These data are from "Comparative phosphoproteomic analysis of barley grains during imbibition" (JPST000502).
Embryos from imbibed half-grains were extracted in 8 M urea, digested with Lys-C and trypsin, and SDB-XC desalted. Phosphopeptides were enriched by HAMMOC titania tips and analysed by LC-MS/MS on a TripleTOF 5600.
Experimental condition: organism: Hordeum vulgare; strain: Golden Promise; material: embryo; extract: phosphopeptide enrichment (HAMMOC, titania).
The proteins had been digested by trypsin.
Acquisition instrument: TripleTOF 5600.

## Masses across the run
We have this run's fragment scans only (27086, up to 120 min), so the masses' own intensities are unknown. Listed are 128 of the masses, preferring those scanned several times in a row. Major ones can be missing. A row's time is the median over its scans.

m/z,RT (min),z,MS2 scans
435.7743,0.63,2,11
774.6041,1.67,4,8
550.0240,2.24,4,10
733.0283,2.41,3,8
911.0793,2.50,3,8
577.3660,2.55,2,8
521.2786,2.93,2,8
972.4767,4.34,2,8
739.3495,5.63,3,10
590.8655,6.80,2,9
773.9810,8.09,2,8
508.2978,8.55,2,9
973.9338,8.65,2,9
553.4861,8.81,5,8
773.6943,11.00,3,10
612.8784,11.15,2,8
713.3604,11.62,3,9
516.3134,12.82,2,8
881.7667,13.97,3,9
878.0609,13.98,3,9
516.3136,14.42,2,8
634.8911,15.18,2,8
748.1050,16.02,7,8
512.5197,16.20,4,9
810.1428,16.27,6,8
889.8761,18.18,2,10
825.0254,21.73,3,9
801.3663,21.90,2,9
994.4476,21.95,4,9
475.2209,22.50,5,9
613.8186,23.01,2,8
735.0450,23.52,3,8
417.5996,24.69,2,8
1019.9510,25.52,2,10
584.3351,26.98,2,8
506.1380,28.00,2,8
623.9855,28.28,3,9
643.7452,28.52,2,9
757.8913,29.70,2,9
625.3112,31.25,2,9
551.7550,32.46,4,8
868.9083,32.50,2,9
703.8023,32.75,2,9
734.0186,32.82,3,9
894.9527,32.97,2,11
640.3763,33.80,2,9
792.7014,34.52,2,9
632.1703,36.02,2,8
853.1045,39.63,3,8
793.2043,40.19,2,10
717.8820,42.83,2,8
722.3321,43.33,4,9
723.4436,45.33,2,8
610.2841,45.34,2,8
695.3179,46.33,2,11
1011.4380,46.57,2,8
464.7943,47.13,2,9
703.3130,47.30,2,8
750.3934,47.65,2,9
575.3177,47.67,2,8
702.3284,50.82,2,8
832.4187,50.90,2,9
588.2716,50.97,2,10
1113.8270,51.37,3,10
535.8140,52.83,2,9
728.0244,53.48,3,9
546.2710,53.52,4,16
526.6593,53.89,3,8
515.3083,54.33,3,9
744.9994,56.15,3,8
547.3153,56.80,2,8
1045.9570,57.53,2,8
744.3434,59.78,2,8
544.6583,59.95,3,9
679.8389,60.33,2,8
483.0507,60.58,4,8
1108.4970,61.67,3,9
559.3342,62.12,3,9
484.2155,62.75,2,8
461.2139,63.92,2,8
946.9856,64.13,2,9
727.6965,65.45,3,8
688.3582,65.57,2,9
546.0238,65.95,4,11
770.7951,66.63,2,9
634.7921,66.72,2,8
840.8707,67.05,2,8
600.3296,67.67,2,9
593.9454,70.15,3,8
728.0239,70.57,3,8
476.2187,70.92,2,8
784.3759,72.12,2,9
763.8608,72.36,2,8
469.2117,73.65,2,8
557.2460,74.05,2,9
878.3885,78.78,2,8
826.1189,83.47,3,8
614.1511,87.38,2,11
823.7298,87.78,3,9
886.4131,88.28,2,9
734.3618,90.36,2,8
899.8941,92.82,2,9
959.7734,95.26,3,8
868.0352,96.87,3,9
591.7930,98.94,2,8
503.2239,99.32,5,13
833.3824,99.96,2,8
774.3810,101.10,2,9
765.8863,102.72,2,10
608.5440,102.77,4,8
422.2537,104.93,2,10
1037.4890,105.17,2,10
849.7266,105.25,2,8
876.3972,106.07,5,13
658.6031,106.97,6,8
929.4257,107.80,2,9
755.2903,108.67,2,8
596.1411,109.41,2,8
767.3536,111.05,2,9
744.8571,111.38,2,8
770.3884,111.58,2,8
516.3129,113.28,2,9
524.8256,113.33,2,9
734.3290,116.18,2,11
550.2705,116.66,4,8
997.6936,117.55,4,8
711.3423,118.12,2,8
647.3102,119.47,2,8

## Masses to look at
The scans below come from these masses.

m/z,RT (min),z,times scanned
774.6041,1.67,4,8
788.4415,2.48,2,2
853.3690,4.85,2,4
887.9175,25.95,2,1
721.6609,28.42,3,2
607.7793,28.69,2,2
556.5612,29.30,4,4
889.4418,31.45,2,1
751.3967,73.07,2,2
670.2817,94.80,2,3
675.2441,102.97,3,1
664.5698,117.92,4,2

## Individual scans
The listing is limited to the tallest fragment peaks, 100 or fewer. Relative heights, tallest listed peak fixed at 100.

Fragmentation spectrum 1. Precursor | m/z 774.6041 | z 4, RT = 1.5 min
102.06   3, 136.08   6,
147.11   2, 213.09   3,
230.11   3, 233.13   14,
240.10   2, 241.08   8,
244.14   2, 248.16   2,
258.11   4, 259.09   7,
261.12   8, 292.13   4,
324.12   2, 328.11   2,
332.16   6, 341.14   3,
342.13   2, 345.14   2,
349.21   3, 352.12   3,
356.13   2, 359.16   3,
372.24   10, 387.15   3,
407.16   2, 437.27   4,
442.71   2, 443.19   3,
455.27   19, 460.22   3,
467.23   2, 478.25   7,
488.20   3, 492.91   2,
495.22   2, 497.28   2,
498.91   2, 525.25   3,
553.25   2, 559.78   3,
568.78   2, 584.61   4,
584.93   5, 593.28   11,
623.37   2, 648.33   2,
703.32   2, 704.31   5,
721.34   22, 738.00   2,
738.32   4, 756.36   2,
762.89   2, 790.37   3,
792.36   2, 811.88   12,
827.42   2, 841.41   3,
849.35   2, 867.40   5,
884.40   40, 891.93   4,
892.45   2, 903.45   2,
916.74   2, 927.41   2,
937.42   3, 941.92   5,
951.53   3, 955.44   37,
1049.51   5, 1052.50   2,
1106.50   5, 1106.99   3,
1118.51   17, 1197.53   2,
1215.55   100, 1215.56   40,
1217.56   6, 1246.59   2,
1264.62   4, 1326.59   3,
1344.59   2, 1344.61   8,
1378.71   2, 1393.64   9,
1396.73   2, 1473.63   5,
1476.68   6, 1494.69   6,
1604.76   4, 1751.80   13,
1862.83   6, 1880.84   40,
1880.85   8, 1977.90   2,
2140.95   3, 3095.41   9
Shortlist:
  RSKT(+79.97)PASLQSQETQEEPYAYQDETTK, probability 0.98
Marked peaks: 102.06 [Imm-E], 136.08 [Imm-Y], 147.11 [y1], 230.11 [int TQ], 233.13 [int PY-CO], 240.10 [int QE-H2O], 241.08 [int EE-H2O], 244.14 [b2], 248.16 [y2], 258.11 [int QE], 259.09 [int EE], 261.12 [int PY], 292.13 [int YQ], 332.16 [int PYA], 349.21 [y3], 359.16 [int QET], 372.24 [b3], 387.15 [int QEE], 407.16 [int YQD], 442.71 [y7²⁺], 455.27 [b4-H3PO4], 478.25 [y4], 488.20 [int ETQE], 498.91 [b13³⁺], 525.25 [b9²⁺], 553.25 [b4], 559.78 [b10-H2O²⁺], 568.78 [b10²⁺], 584.61 [b15³⁺], 593.28 [y5], 623.37 [b6-H3PO4], 648.33 [b12-H3PO4²⁺], 703.32 [b6-H2O], 704.31 [b6-NH3], 721.34 [b6], 738.00 [b19³⁺], 762.89 [b14-H3PO4²⁺], 790.37 [b7-H2O], 792.36 [b20³⁺], 811.88 [b14²⁺], 827.42 [b15-H3PO4²⁺], 867.40 [b15-H2O²⁺], 884.40 [y7], 891.93 [b16-H3PO4²⁺], 903.45 [b8-H2O], 937.42 [y8-H2O], 951.53 [b9-H3PO4], 955.44 [y8], 1049.51 [b9], 1106.50 [b19²⁺], 1118.51 [y9], 1197.53 [y10-H2O], 1215.55 [y10], 1246.59 [b11-H2O], 1264.62 [b11], 1326.59 [y11-H2O], 1344.59 [y11], 1393.64 [b12], 1396.73 [b13-H3PO4], 1473.63 [y12], 1476.68 [b13-H2O], 1494.69 [b13], 1604.76 [b14-H2O], 1751.80 [b15], 1862.83 [b16-H2O], 1880.84 [b16], 1977.90 [b17], 2140.95 [b18], 3095.41 [precursor]

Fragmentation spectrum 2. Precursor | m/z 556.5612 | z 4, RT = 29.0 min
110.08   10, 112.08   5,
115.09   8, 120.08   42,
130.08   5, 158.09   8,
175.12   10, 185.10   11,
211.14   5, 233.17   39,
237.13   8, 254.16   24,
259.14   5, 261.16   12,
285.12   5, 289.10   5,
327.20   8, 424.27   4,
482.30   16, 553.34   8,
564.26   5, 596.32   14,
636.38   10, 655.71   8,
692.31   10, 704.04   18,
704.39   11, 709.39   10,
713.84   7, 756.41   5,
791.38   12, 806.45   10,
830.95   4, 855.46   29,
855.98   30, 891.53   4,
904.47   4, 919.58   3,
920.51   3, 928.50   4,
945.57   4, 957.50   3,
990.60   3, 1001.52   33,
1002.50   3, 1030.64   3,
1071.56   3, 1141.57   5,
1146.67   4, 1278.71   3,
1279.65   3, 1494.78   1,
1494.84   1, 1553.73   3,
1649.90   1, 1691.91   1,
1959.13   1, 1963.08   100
Shortlist:
  IFPRPTSGPLRPIVQC(+57.02)QTR, probability 0.99
Marked peaks: 120.08 [Imm-F], 158.09 [y1-NH3], 175.12 [y1], 211.14 [int PL], 233.17 [a2], 254.16 [int PR], 259.14 [y2-NH3], 261.16 [b2], 289.10 [int QC(+57.02)], 424.27 [int GPLR], 564.26 [y4], 692.31 [y5], 704.04 [y18³⁺], 704.39 [y12-NH3²⁺], 756.41 [y13²⁺], 791.38 [y6], 855.46 [y15²⁺], 904.47 [y7], 1001.52 [y8], 1494.78 [y13-NH3], 1691.91 [y15-H2O], 1963.08 [y17]

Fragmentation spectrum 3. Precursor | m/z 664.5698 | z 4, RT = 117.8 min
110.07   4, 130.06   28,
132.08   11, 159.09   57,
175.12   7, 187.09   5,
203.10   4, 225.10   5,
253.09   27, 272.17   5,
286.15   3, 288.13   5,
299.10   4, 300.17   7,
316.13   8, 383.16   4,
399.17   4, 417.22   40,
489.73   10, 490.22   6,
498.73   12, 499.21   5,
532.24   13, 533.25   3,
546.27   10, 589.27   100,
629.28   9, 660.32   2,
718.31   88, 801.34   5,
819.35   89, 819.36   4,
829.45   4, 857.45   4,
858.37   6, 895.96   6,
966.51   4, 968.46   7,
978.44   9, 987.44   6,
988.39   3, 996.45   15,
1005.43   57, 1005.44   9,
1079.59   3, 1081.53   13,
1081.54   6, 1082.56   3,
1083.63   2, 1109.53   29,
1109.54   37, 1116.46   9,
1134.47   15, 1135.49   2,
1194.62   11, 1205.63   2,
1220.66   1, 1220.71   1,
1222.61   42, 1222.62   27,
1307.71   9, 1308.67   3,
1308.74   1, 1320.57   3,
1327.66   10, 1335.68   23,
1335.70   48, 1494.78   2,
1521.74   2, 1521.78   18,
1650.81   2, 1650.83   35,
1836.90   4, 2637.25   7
Shortlist:
  DHGGVRDGTTLILWEWTEGDNQR, probability 0.99
Marked peaks: 110.07 [Imm-H], 159.09 [Imm-W], 175.12 [y1], 203.10 [int TT], 225.10 [a2], 253.09 [b2], 272.17 [int LW-CO], 286.15 [y2-NH3], 288.13 [int WT], 300.17 [int LW], 417.22 [y3], 489.73 [b10-H2O²⁺], 498.73 [b10²⁺], 532.24 [y4], 546.27 [b11-H2O²⁺], 589.27 [y5], 718.31 [y6], 801.34 [y7-H2O], 819.36 [y7], 978.44 [b10-H2O], 996.45 [b10], 1005.44 [y8], 1081.53 [a11], 1109.53 [b11], 1116.46 [y9-H2O], 1134.47 [y9], 1194.62 [a12], 1222.61 [b12], 1307.71 [a13], 1335.70 [b13], 1521.78 [b14], 1650.83 [b15], 1836.90 [b16]

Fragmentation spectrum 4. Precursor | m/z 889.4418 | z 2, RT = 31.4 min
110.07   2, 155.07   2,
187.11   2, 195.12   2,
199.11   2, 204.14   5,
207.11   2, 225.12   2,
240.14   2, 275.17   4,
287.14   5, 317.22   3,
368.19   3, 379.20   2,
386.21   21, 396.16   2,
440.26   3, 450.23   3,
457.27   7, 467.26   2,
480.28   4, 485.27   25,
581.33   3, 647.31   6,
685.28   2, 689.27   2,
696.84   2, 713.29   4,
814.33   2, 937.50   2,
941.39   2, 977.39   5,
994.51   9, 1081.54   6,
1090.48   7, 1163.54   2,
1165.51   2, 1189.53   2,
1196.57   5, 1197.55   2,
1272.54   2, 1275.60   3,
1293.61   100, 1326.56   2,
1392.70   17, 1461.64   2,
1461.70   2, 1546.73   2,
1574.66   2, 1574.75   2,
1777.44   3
Shortlist:
  VSAQVPDSGPC(+57.02)VTYIGK, probability 0.99
Marked peaks: 187.11 [b2], 204.14 [y2], 240.14 [b3-H2O], 317.22 [y3], 368.19 [b4-H2O], 386.21 [b4], 457.27 [a5], 467.26 [b5-H2O], 480.28 [y4], 485.27 [b5], 581.33 [y5], 647.31 [y12²⁺], 696.84 [y13²⁺], 994.51 [y9], 1081.54 [y10], 1196.57 [y11], 1197.55 [b12], 1275.60 [y12-H2O], 1293.61 [y12], 1392.70 [y13], 1574.75 [b15]

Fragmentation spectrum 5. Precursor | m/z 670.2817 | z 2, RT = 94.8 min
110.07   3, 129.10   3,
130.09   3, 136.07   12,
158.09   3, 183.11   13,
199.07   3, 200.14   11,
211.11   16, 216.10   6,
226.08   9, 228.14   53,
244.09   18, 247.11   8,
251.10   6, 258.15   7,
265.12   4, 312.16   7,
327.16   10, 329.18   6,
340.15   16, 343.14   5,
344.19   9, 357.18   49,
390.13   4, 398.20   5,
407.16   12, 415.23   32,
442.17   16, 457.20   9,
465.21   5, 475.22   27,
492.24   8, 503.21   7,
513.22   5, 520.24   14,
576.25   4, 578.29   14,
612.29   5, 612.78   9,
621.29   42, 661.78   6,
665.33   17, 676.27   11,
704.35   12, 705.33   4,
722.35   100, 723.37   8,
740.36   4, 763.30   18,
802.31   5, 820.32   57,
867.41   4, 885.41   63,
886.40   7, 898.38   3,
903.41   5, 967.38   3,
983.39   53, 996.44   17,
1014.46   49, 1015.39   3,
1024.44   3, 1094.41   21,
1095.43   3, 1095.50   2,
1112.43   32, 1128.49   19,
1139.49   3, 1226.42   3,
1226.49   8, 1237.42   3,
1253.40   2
Shortlist:
  LNEYGSYAS(+79.97)QK, probability 0.99
Marked peaks: 129.10 [y1-H2O], 136.07 [Imm-Y], 200.14 [a2], 211.11 [b2-NH3], 216.10 [int NE-CO], 226.08 [int NE-H2O], 228.14 [b2], 244.09 [int NE], 251.10 [int SY], 258.15 [y2-NH3], 329.18 [a3], 340.15 [b3-NH3], 344.19 [y3-H3PO4], 357.18 [b3], 407.16 [int NEY], 415.23 [y4-H3PO4], 442.17 [y3], 503.21 [b4-NH3], 513.22 [y4], 520.24 [b4], 578.29 [y5-H3PO4], 621.29 [precursor-H3PO4²⁺], 665.33 [y6-H3PO4], 676.27 [y5], 722.35 [y7-H3PO4], 763.30 [y6], 802.31 [y7-H2O], 820.32 [y7], 885.41 [y8-H3PO4], 898.38 [b8], 983.39 [y8], 1014.46 [y9-H3PO4], 1094.41 [y9-H2O], 1112.43 [y9], 1128.49 [y10-H3PO4], 1226.49 [y10]

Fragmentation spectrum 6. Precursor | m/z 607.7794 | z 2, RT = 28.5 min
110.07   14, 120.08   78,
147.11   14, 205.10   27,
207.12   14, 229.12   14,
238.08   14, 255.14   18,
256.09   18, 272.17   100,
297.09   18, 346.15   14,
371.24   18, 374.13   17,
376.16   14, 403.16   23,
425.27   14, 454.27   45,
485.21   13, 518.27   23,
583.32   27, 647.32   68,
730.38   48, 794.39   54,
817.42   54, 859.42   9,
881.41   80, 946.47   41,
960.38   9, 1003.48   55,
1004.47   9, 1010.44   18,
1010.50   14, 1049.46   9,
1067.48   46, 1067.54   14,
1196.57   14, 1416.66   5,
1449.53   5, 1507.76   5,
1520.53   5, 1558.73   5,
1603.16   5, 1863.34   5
Shortlist:
  FGESFEM(+15.99)VPR, probability 0.99
Marked peaks: 120.08 [Imm-F], 205.10 [b2], 255.14 [y2-NH3], 272.17 [y2], 371.24 [y3], 403.16 [b4-H2O], 454.27 [y4-CH4SO], 518.27 [y4], 583.32 [y5-CH4SO], 647.32 [y5], 730.38 [y6-CH4SO], 794.39 [y6], 817.42 [y7-CH4SO], 881.41 [y7], 1003.48 [y9-CH4SO], 1010.44 [y8], 1049.46 [y9-H2O], 1067.48 [y9]

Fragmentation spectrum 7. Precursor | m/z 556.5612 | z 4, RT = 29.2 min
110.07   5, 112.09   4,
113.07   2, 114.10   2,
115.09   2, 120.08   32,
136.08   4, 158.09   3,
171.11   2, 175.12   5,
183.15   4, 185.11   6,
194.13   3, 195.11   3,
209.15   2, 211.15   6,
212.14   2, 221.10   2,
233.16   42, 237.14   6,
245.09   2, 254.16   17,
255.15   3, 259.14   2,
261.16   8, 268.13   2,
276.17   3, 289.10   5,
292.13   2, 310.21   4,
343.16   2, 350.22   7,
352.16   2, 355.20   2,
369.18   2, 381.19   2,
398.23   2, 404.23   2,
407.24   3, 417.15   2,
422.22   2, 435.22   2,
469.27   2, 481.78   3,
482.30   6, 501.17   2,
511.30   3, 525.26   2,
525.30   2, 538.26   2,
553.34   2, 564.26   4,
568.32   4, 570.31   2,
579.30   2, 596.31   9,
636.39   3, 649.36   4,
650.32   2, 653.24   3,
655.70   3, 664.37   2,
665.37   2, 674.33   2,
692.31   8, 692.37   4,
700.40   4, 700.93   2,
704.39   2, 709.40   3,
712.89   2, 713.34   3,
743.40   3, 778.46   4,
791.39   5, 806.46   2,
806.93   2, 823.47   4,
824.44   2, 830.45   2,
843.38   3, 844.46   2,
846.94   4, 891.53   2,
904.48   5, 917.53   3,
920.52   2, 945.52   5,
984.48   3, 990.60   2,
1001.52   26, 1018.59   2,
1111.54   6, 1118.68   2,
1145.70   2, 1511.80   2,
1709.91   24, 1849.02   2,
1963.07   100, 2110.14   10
The same precursor as scan 2 and at about the same time. The peaks in common include scan 2's b2, y1, y4, y5, y6, y7, y8 and y17.
Shortlist:
  IFPRPTSGPLRPIVQC(+57.02)QTR, probability 0.99
Marked peaks: 112.09 [Imm-R-NH3], 120.08 [Imm-F], 158.09 [y1-NH3], 175.12 [y1], 233.16 [a2], 254.16 [int PR], 259.14 [y2-NH3], 261.16 [b2], 276.17 [y2], 289.10 [int QC(+57.02)], 355.20 [int SGPL], 404.23 [y3], 417.15 [int QC(+57.02)Q], 511.30 [b14³⁺], 525.30 [b10-NH3²⁺], 564.26 [y4], 570.31 [y9-H2O²⁺], 596.31 [int PRPTSG], 692.31 [y5], 704.39 [y12-NH3²⁺], 712.89 [y12²⁺], 791.39 [y6], 806.93 [y14²⁺], 846.94 [y15-NH3²⁺], 904.48 [y7], 984.48 [y8-NH3], 1001.52 [y8], 1511.80 [y13], 1709.91 [y15], 1849.02 [y16-NH3], 1963.07 [y17], 2110.14 [y18]

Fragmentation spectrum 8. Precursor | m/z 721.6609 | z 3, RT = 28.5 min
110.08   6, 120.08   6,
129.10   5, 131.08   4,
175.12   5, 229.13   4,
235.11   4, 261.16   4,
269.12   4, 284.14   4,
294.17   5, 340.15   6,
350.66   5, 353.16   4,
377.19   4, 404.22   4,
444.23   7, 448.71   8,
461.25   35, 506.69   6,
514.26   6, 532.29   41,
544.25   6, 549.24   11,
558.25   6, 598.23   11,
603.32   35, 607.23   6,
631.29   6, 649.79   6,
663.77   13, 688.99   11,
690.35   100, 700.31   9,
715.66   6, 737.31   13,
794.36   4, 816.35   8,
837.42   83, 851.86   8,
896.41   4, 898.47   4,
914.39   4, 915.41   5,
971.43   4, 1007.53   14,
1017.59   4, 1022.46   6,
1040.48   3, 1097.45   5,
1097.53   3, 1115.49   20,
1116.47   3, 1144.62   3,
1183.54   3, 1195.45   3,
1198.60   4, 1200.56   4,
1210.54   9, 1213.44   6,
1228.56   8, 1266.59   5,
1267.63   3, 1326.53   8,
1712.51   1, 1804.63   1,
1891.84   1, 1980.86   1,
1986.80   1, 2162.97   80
Shortlist:
  HRYSSS(+79.97)VDGSGLFSAAGSAAR, probability 0.85
  HRYSS(+79.97)SVDGSGLFSAAGSAAR, probability 0.05
  HRYS(+79.97)SSVDGSGLFSAAGSAAR, probability 0.05
Marked peaks, taking the likeliest candidate: 120.08 [Imm-F], 229.13 [y2-NH3], 235.11 [int FS], 261.16 [int LF], 294.17 [b2], 350.66 [b6-H3PO4²⁺], 404.22 [y4], 444.23 [y5-NH3], 461.25 [y5], 506.69 [b8²⁺], 532.29 [y6], 558.25 [b11-H3PO4²⁺], 598.23 [b11-H2O²⁺], 603.32 [y7], 607.23 [b11²⁺], 631.29 [b5], 663.77 [b12²⁺], 688.99 [precursor-H3PO4³⁺], 690.35 [y8], 700.31 [b6-H3PO4], 715.66 [precursor-H2O³⁺], 737.31 [b13²⁺], 816.35 [b15²⁺], 837.42 [y9], 851.86 [b16²⁺], 971.43 [b9-H3PO4], 1007.53 [y11], 1115.49 [b11-H3PO4], 1195.45 [b11-H2O], 1228.56 [b12-H3PO4], 1266.59 [y14], 1326.53 [b12]

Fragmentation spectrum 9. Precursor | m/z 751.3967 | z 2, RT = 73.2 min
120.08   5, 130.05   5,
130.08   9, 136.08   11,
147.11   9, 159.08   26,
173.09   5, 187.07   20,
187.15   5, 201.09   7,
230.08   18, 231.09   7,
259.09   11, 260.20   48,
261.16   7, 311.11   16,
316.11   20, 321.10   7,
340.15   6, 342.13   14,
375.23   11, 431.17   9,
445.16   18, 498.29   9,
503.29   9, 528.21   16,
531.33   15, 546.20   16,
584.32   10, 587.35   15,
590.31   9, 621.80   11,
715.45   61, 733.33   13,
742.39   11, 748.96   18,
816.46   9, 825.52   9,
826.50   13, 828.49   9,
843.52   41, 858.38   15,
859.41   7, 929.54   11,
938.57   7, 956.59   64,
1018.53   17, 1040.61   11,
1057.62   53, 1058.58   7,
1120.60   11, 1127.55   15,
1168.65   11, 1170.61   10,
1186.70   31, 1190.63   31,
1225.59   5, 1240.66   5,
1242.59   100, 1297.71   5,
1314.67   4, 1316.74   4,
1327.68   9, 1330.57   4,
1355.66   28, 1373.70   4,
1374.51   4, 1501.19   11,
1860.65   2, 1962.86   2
Shortlist:
  DAEETLQALRDIK, probability 0.99
Marked peaks: 130.08 [y1-NH3], 187.07 [b2], 201.09 [int AE], 259.09 [int EE], 260.20 [y2], 316.11 [b3], 375.23 [y3], 445.16 [b4], 531.33 [y4], 546.20 [b5], 621.80 [b11²⁺], 715.45 [y6], 742.39 [precursor-H2O²⁺], 843.52 [y7], 858.38 [b8], 938.57 [y8-H2O], 956.59 [y8], 1040.61 [y9-NH3], 1057.62 [y9], 1127.55 [b10], 1168.65 [y10-H2O], 1186.70 [y10], 1242.59 [b11], 1297.71 [y11-H2O], 1327.68 [a12], 1355.66 [b12]

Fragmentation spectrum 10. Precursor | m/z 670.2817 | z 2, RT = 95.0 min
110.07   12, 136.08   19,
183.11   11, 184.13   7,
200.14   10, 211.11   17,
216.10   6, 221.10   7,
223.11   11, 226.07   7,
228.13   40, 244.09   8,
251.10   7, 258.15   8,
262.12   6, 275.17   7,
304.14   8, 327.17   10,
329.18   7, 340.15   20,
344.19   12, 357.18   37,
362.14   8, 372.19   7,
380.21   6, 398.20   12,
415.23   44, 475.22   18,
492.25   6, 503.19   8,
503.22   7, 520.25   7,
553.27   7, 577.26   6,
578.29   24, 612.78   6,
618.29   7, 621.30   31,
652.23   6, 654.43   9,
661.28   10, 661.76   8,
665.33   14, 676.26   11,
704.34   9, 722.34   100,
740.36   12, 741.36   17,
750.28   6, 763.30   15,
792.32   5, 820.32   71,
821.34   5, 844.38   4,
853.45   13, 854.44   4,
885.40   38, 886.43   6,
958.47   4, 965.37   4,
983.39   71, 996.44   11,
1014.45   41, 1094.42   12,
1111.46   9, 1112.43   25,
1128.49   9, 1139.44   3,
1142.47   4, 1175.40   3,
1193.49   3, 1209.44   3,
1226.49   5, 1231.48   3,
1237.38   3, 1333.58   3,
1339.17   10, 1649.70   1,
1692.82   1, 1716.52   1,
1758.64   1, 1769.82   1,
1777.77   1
The same precursor as scan 5 and at about the same time. Shared peaks include scan 5's b2, b3, y5, y6, y7, y8, y9 and y10.
Shortlist:
  LNEYGSYAS(+79.97)QK, probability 0.99
Marked peaks: 136.08 [Imm-Y], 200.14 [a2], 211.11 [b2-NH3], 216.10 [int NE-CO], 223.11 [int SY-CO], 228.13 [b2], 244.09 [int NE], 251.10 [int SY], 258.15 [y2-NH3], 275.17 [y2], 329.18 [a3], 340.15 [b3-NH3], 344.19 [y3-H3PO4], 357.18 [b3], 415.23 [y4-H3PO4], 503.22 [b4-NH3], 577.26 [b5], 578.29 [y5-H3PO4], 621.30 [precursor-H3PO4²⁺], 661.28 [precursor-H2O²⁺], 661.76 [precursor-NH3²⁺], 665.33 [y6-H3PO4], 676.26 [y5], 722.34 [y7-H3PO4], 763.30 [y6], 820.32 [y7], 885.40 [y8-H3PO4], 965.37 [y8-H2O], 983.39 [y8], 1014.45 [y9-H3PO4], 1094.42 [y9-H2O], 1112.43 [y9], 1128.49 [y10-H3PO4], 1209.44 [y10-NH3], 1226.49 [y10]

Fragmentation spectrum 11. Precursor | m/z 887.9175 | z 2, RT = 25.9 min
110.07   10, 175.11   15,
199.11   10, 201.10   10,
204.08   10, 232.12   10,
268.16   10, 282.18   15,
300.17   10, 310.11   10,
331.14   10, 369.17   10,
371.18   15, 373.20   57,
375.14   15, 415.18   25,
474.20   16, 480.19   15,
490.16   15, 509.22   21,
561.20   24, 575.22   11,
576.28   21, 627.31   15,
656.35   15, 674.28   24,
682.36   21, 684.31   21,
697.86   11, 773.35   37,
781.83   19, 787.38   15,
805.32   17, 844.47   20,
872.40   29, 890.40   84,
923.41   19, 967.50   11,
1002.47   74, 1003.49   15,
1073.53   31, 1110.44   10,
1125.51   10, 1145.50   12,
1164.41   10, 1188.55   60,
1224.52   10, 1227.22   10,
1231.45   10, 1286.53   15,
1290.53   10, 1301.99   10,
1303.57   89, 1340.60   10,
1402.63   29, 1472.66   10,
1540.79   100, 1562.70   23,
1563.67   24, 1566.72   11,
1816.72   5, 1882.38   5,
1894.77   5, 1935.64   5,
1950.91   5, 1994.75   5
Shortlist:
  IVC(+57.02)VDDALPSEGSEQR, probability 0.99
Marked peaks: 282.18 [int ALP], 373.20 [b3], 490.16 [int C(+57.02)VDD], 576.28 [y5], 684.31 [b6-H2O], 773.35 [b7], 781.83 [y14²⁺], 1002.47 [y9], 1073.53 [y10], 1188.55 [y11], 1286.53 [y12-NH3], 1303.57 [y12], 1402.63 [y13], 1472.66 [b14], 1562.70 [y14]

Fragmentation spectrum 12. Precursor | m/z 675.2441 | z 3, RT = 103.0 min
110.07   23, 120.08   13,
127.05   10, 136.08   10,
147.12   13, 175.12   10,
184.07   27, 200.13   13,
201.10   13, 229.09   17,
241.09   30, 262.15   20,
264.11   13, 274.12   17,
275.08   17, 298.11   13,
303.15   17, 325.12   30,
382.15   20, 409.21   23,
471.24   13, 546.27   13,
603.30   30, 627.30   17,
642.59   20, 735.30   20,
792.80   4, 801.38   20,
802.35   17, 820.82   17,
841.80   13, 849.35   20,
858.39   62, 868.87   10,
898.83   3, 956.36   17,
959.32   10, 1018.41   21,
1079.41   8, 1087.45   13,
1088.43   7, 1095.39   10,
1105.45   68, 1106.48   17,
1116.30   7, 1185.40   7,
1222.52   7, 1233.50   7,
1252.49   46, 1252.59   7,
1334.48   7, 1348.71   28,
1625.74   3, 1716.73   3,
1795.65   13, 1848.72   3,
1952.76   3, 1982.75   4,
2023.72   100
Shortlist:
  GGGGGGGGGC(+57.02)FSC(+57.02)GES(+79.97)GHFSR, probability 0.99
Marked peaks: 110.07 [Imm-H], 120.08 [Imm-F], 175.12 [y1], 201.10 [a4], 229.09 [b4], 262.15 [y2], 275.08 [int GGC(+57.02)], 325.12 [b6-H2O], 382.15 [b7-H2O], 409.21 [y3], 546.27 [y4], 603.30 [y5], 642.59 [precursor-H3PO4³⁺], 735.30 [y13-H3PO4²⁺], 801.38 [y7-H3PO4], 820.82 [y16-H3PO4²⁺], 858.39 [y8-H3PO4], 956.36 [y8], 1018.41 [y9-H3PO4], 1105.45 [y10-H3PO4], 1185.40 [y10-H2O], 1252.49 [y11-H3PO4], 1795.65 [y17], 2023.72 [precursor]

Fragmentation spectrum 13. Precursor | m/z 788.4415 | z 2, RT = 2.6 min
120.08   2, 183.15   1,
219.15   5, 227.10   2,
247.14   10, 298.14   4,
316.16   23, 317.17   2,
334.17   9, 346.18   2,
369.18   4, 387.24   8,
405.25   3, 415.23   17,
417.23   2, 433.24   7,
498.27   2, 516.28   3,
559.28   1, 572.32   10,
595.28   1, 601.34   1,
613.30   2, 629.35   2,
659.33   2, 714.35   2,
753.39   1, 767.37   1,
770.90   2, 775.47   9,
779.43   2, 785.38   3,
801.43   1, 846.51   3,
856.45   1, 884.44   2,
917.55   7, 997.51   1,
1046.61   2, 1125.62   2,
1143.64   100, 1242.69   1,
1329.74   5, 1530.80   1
Shortlist:
  VFSVPEAAPFTAVLK, probability 0.99
Marked peaks: 120.08 [Imm-F], 219.15 [a2], 227.10 [int PE], 247.14 [b2], 298.14 [int PEA], 316.16 [b3-H2O], 334.17 [b3], 346.18 [int PFT], 415.23 [b4-H2O], 433.24 [b4], 516.28 [int PFTAV], 572.32 [y11²⁺], 659.33 [b6], 775.47 [y7], 779.43 [precursor-H2O²⁺], 801.43 [b8], 846.51 [y8], 917.55 [y9], 1125.62 [y11-H2O], 1143.64 [y11], 1242.69 [y12], 1329.74 [y13]

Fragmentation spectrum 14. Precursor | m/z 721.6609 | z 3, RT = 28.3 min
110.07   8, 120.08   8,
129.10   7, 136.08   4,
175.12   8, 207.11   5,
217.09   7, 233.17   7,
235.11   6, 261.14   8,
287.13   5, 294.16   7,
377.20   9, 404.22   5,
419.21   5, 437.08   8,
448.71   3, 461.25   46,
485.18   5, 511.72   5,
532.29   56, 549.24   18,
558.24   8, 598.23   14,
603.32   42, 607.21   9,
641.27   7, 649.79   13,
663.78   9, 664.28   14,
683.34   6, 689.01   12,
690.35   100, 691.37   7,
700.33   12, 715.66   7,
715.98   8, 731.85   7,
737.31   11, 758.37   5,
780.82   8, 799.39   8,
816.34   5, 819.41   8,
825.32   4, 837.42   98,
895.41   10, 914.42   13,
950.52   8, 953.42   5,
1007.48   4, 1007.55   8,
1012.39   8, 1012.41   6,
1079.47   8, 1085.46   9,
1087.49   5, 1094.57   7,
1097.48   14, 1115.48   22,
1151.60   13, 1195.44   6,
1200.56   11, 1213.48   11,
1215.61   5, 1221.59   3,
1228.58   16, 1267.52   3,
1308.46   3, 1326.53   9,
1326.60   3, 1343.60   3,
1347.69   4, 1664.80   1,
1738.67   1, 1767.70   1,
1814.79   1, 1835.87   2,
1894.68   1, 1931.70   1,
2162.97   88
Shortlist:
  HRYS(+79.97)SSVDGSGLFSAAGSAAR, probability 0.40
  HRYSS(+79.97)SVDGSGLFSAAGSAAR, probability 0.30
  HRYSSS(+79.97)VDGSGLFSAAGSAAR, probability 0.25
Marked peaks, taking the likeliest candidate: 110.07 [Imm-H], 120.08 [Imm-F], 136.08 [Imm-Y], 175.12 [y1], 287.13 [int SAAG], 294.16 [b2], 404.22 [y4], 461.25 [y5], 532.29 [y6], 558.24 [b11-H3PO4²⁺], 598.23 [b11-H2O²⁺], 603.32 [y7], 607.21 [b4-NH3], 663.78 [b12²⁺], 683.34 [y15²⁺], 689.01 [precursor-H3PO4³⁺], 690.35 [y8], 715.66 [precursor-H2O³⁺], 715.98 [precursor-NH3³⁺], 731.85 [b14-H3PO4²⁺], 737.31 [b13²⁺], 780.82 [b14²⁺], 799.39 [b7-H3PO4], 816.34 [b15²⁺], 819.41 [y9-H2O], 837.42 [y9], 914.42 [b8-H3PO4], 950.52 [y10], 1012.39 [b8], 1094.57 [y12], 1115.48 [b11-H3PO4], 1151.60 [y13], 1195.44 [b11-H2O], 1213.48 [b11], 1228.58 [b12-H3PO4], 1326.53 [b12], 1347.69 [y15-H2O], 2162.97 [precursor]

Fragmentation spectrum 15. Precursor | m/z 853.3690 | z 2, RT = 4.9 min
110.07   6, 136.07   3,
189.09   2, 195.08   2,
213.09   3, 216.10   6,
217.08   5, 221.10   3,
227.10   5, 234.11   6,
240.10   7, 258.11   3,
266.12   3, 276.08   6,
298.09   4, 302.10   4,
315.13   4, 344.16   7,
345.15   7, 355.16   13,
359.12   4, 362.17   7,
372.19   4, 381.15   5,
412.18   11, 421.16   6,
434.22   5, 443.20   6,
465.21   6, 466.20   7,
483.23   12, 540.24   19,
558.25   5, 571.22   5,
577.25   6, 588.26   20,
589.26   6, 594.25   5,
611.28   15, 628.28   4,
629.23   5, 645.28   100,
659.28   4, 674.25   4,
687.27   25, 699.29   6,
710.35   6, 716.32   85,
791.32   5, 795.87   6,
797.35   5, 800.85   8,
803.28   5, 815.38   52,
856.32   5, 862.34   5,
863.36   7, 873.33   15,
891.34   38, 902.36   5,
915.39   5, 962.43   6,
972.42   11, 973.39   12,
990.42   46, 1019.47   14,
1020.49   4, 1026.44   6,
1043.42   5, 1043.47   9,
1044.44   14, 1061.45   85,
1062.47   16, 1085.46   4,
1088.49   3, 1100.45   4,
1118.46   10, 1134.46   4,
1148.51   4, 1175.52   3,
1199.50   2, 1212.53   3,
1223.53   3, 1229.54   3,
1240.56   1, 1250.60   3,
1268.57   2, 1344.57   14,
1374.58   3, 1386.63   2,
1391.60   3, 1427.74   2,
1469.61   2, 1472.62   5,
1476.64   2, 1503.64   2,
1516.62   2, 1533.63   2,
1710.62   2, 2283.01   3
Shortlist:
  AQDQDEGFVAGPEQQS, probability 0.99
Marked peaks: 216.10 [y2-H2O], 234.11 [y2], 302.10 [int DEG], 315.13 [b3], 344.16 [y3-H2O], 359.12 [int DQD], 362.17 [y3], 412.18 [int GPEQ], 443.20 [b4], 588.26 [y5], 645.28 [y6], 687.27 [b6], 699.29 [y7-NH3], 716.32 [y7], 815.38 [y8], 873.33 [b8-H2O], 891.34 [b8], 972.42 [b9-H2O], 973.39 [b9-NH3], 990.42 [b9], 1019.47 [y10], 1044.44 [b10-NH3], 1061.45 [b10], 1100.45 [b11-H2O], 1118.46 [b11], 1148.51 [y11], 1344.57 [b13], 1374.58 [y13-NH3], 1391.60 [y13], 1472.62 [b14]

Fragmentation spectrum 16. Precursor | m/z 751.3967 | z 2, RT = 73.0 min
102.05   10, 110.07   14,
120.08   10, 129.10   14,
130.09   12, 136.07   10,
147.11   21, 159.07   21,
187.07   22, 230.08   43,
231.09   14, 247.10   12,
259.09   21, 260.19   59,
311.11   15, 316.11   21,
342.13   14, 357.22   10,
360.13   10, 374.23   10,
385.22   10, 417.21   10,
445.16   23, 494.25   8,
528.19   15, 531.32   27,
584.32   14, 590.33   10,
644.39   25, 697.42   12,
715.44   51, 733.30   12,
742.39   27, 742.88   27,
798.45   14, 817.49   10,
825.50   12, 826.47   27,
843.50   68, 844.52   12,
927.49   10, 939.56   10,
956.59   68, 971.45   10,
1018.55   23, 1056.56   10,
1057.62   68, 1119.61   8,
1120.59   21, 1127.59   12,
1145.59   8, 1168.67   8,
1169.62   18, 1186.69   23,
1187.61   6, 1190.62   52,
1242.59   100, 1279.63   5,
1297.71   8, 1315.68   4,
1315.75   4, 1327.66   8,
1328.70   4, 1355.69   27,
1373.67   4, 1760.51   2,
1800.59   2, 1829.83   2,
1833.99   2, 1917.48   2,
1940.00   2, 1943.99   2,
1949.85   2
Same precursor as scan 9 and at about the same time. The peaks in common include scan 9's b11, b12, y2, y4, y6, y8, y9 and y10.
Shortlist:
  DAEETLQALRDIK, probability 0.99
Marked peaks: 129.10 [y1-H2O], 130.09 [y1-NH3], 147.11 [y1], 159.07 [a2], 187.07 [b2], 259.09 [int EE], 260.19 [y2], 316.11 [b3], 445.16 [b4], 528.19 [b5-H2O], 531.32 [y4], 644.39 [y5], 715.44 [y6], 742.39 [precursor-H2O²⁺], 742.88 [precursor-NH3²⁺], 825.50 [y7-H2O], 826.47 [y7-NH3], 843.50 [y7], 939.56 [y8-NH3], 956.59 [y8], 971.45 [b9], 1057.62 [y9], 1127.59 [b10], 1168.67 [y10-H2O], 1186.69 [y10], 1242.59 [b11], 1297.71 [y11-H2O], 1355.69 [b12]

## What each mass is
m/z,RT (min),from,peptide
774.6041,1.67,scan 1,RSKT(+79.97)PASLQSQETQEEPYAYQDETTK
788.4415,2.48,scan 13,VFSVPEAAPFTAVLK
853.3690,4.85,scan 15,AQDQDEGFVAGPEQQS
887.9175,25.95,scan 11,IVC(+57.02)VDDALPSEGSEQR
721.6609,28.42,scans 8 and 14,HRYSSS(+79.97)VDGSGLFSAAGSAAR (site uncertain)
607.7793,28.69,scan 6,FGESFEM(+15.99)VPR
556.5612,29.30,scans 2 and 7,IFPRPTSGPLRPIVQC(+57.02)QTR
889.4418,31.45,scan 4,VSAQVPDSGPC(+57.02)VTYIGK
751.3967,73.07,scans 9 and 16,DAEETLQALRDIK
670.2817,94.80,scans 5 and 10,LNEYGSYAS(+79.97)QK
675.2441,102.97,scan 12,GGGGGGGGGC(+57.02)FSC(+57.02)GES(+79.97)GHFSR
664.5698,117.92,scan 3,DHGGVRDGTTLILWEWTEGDNQR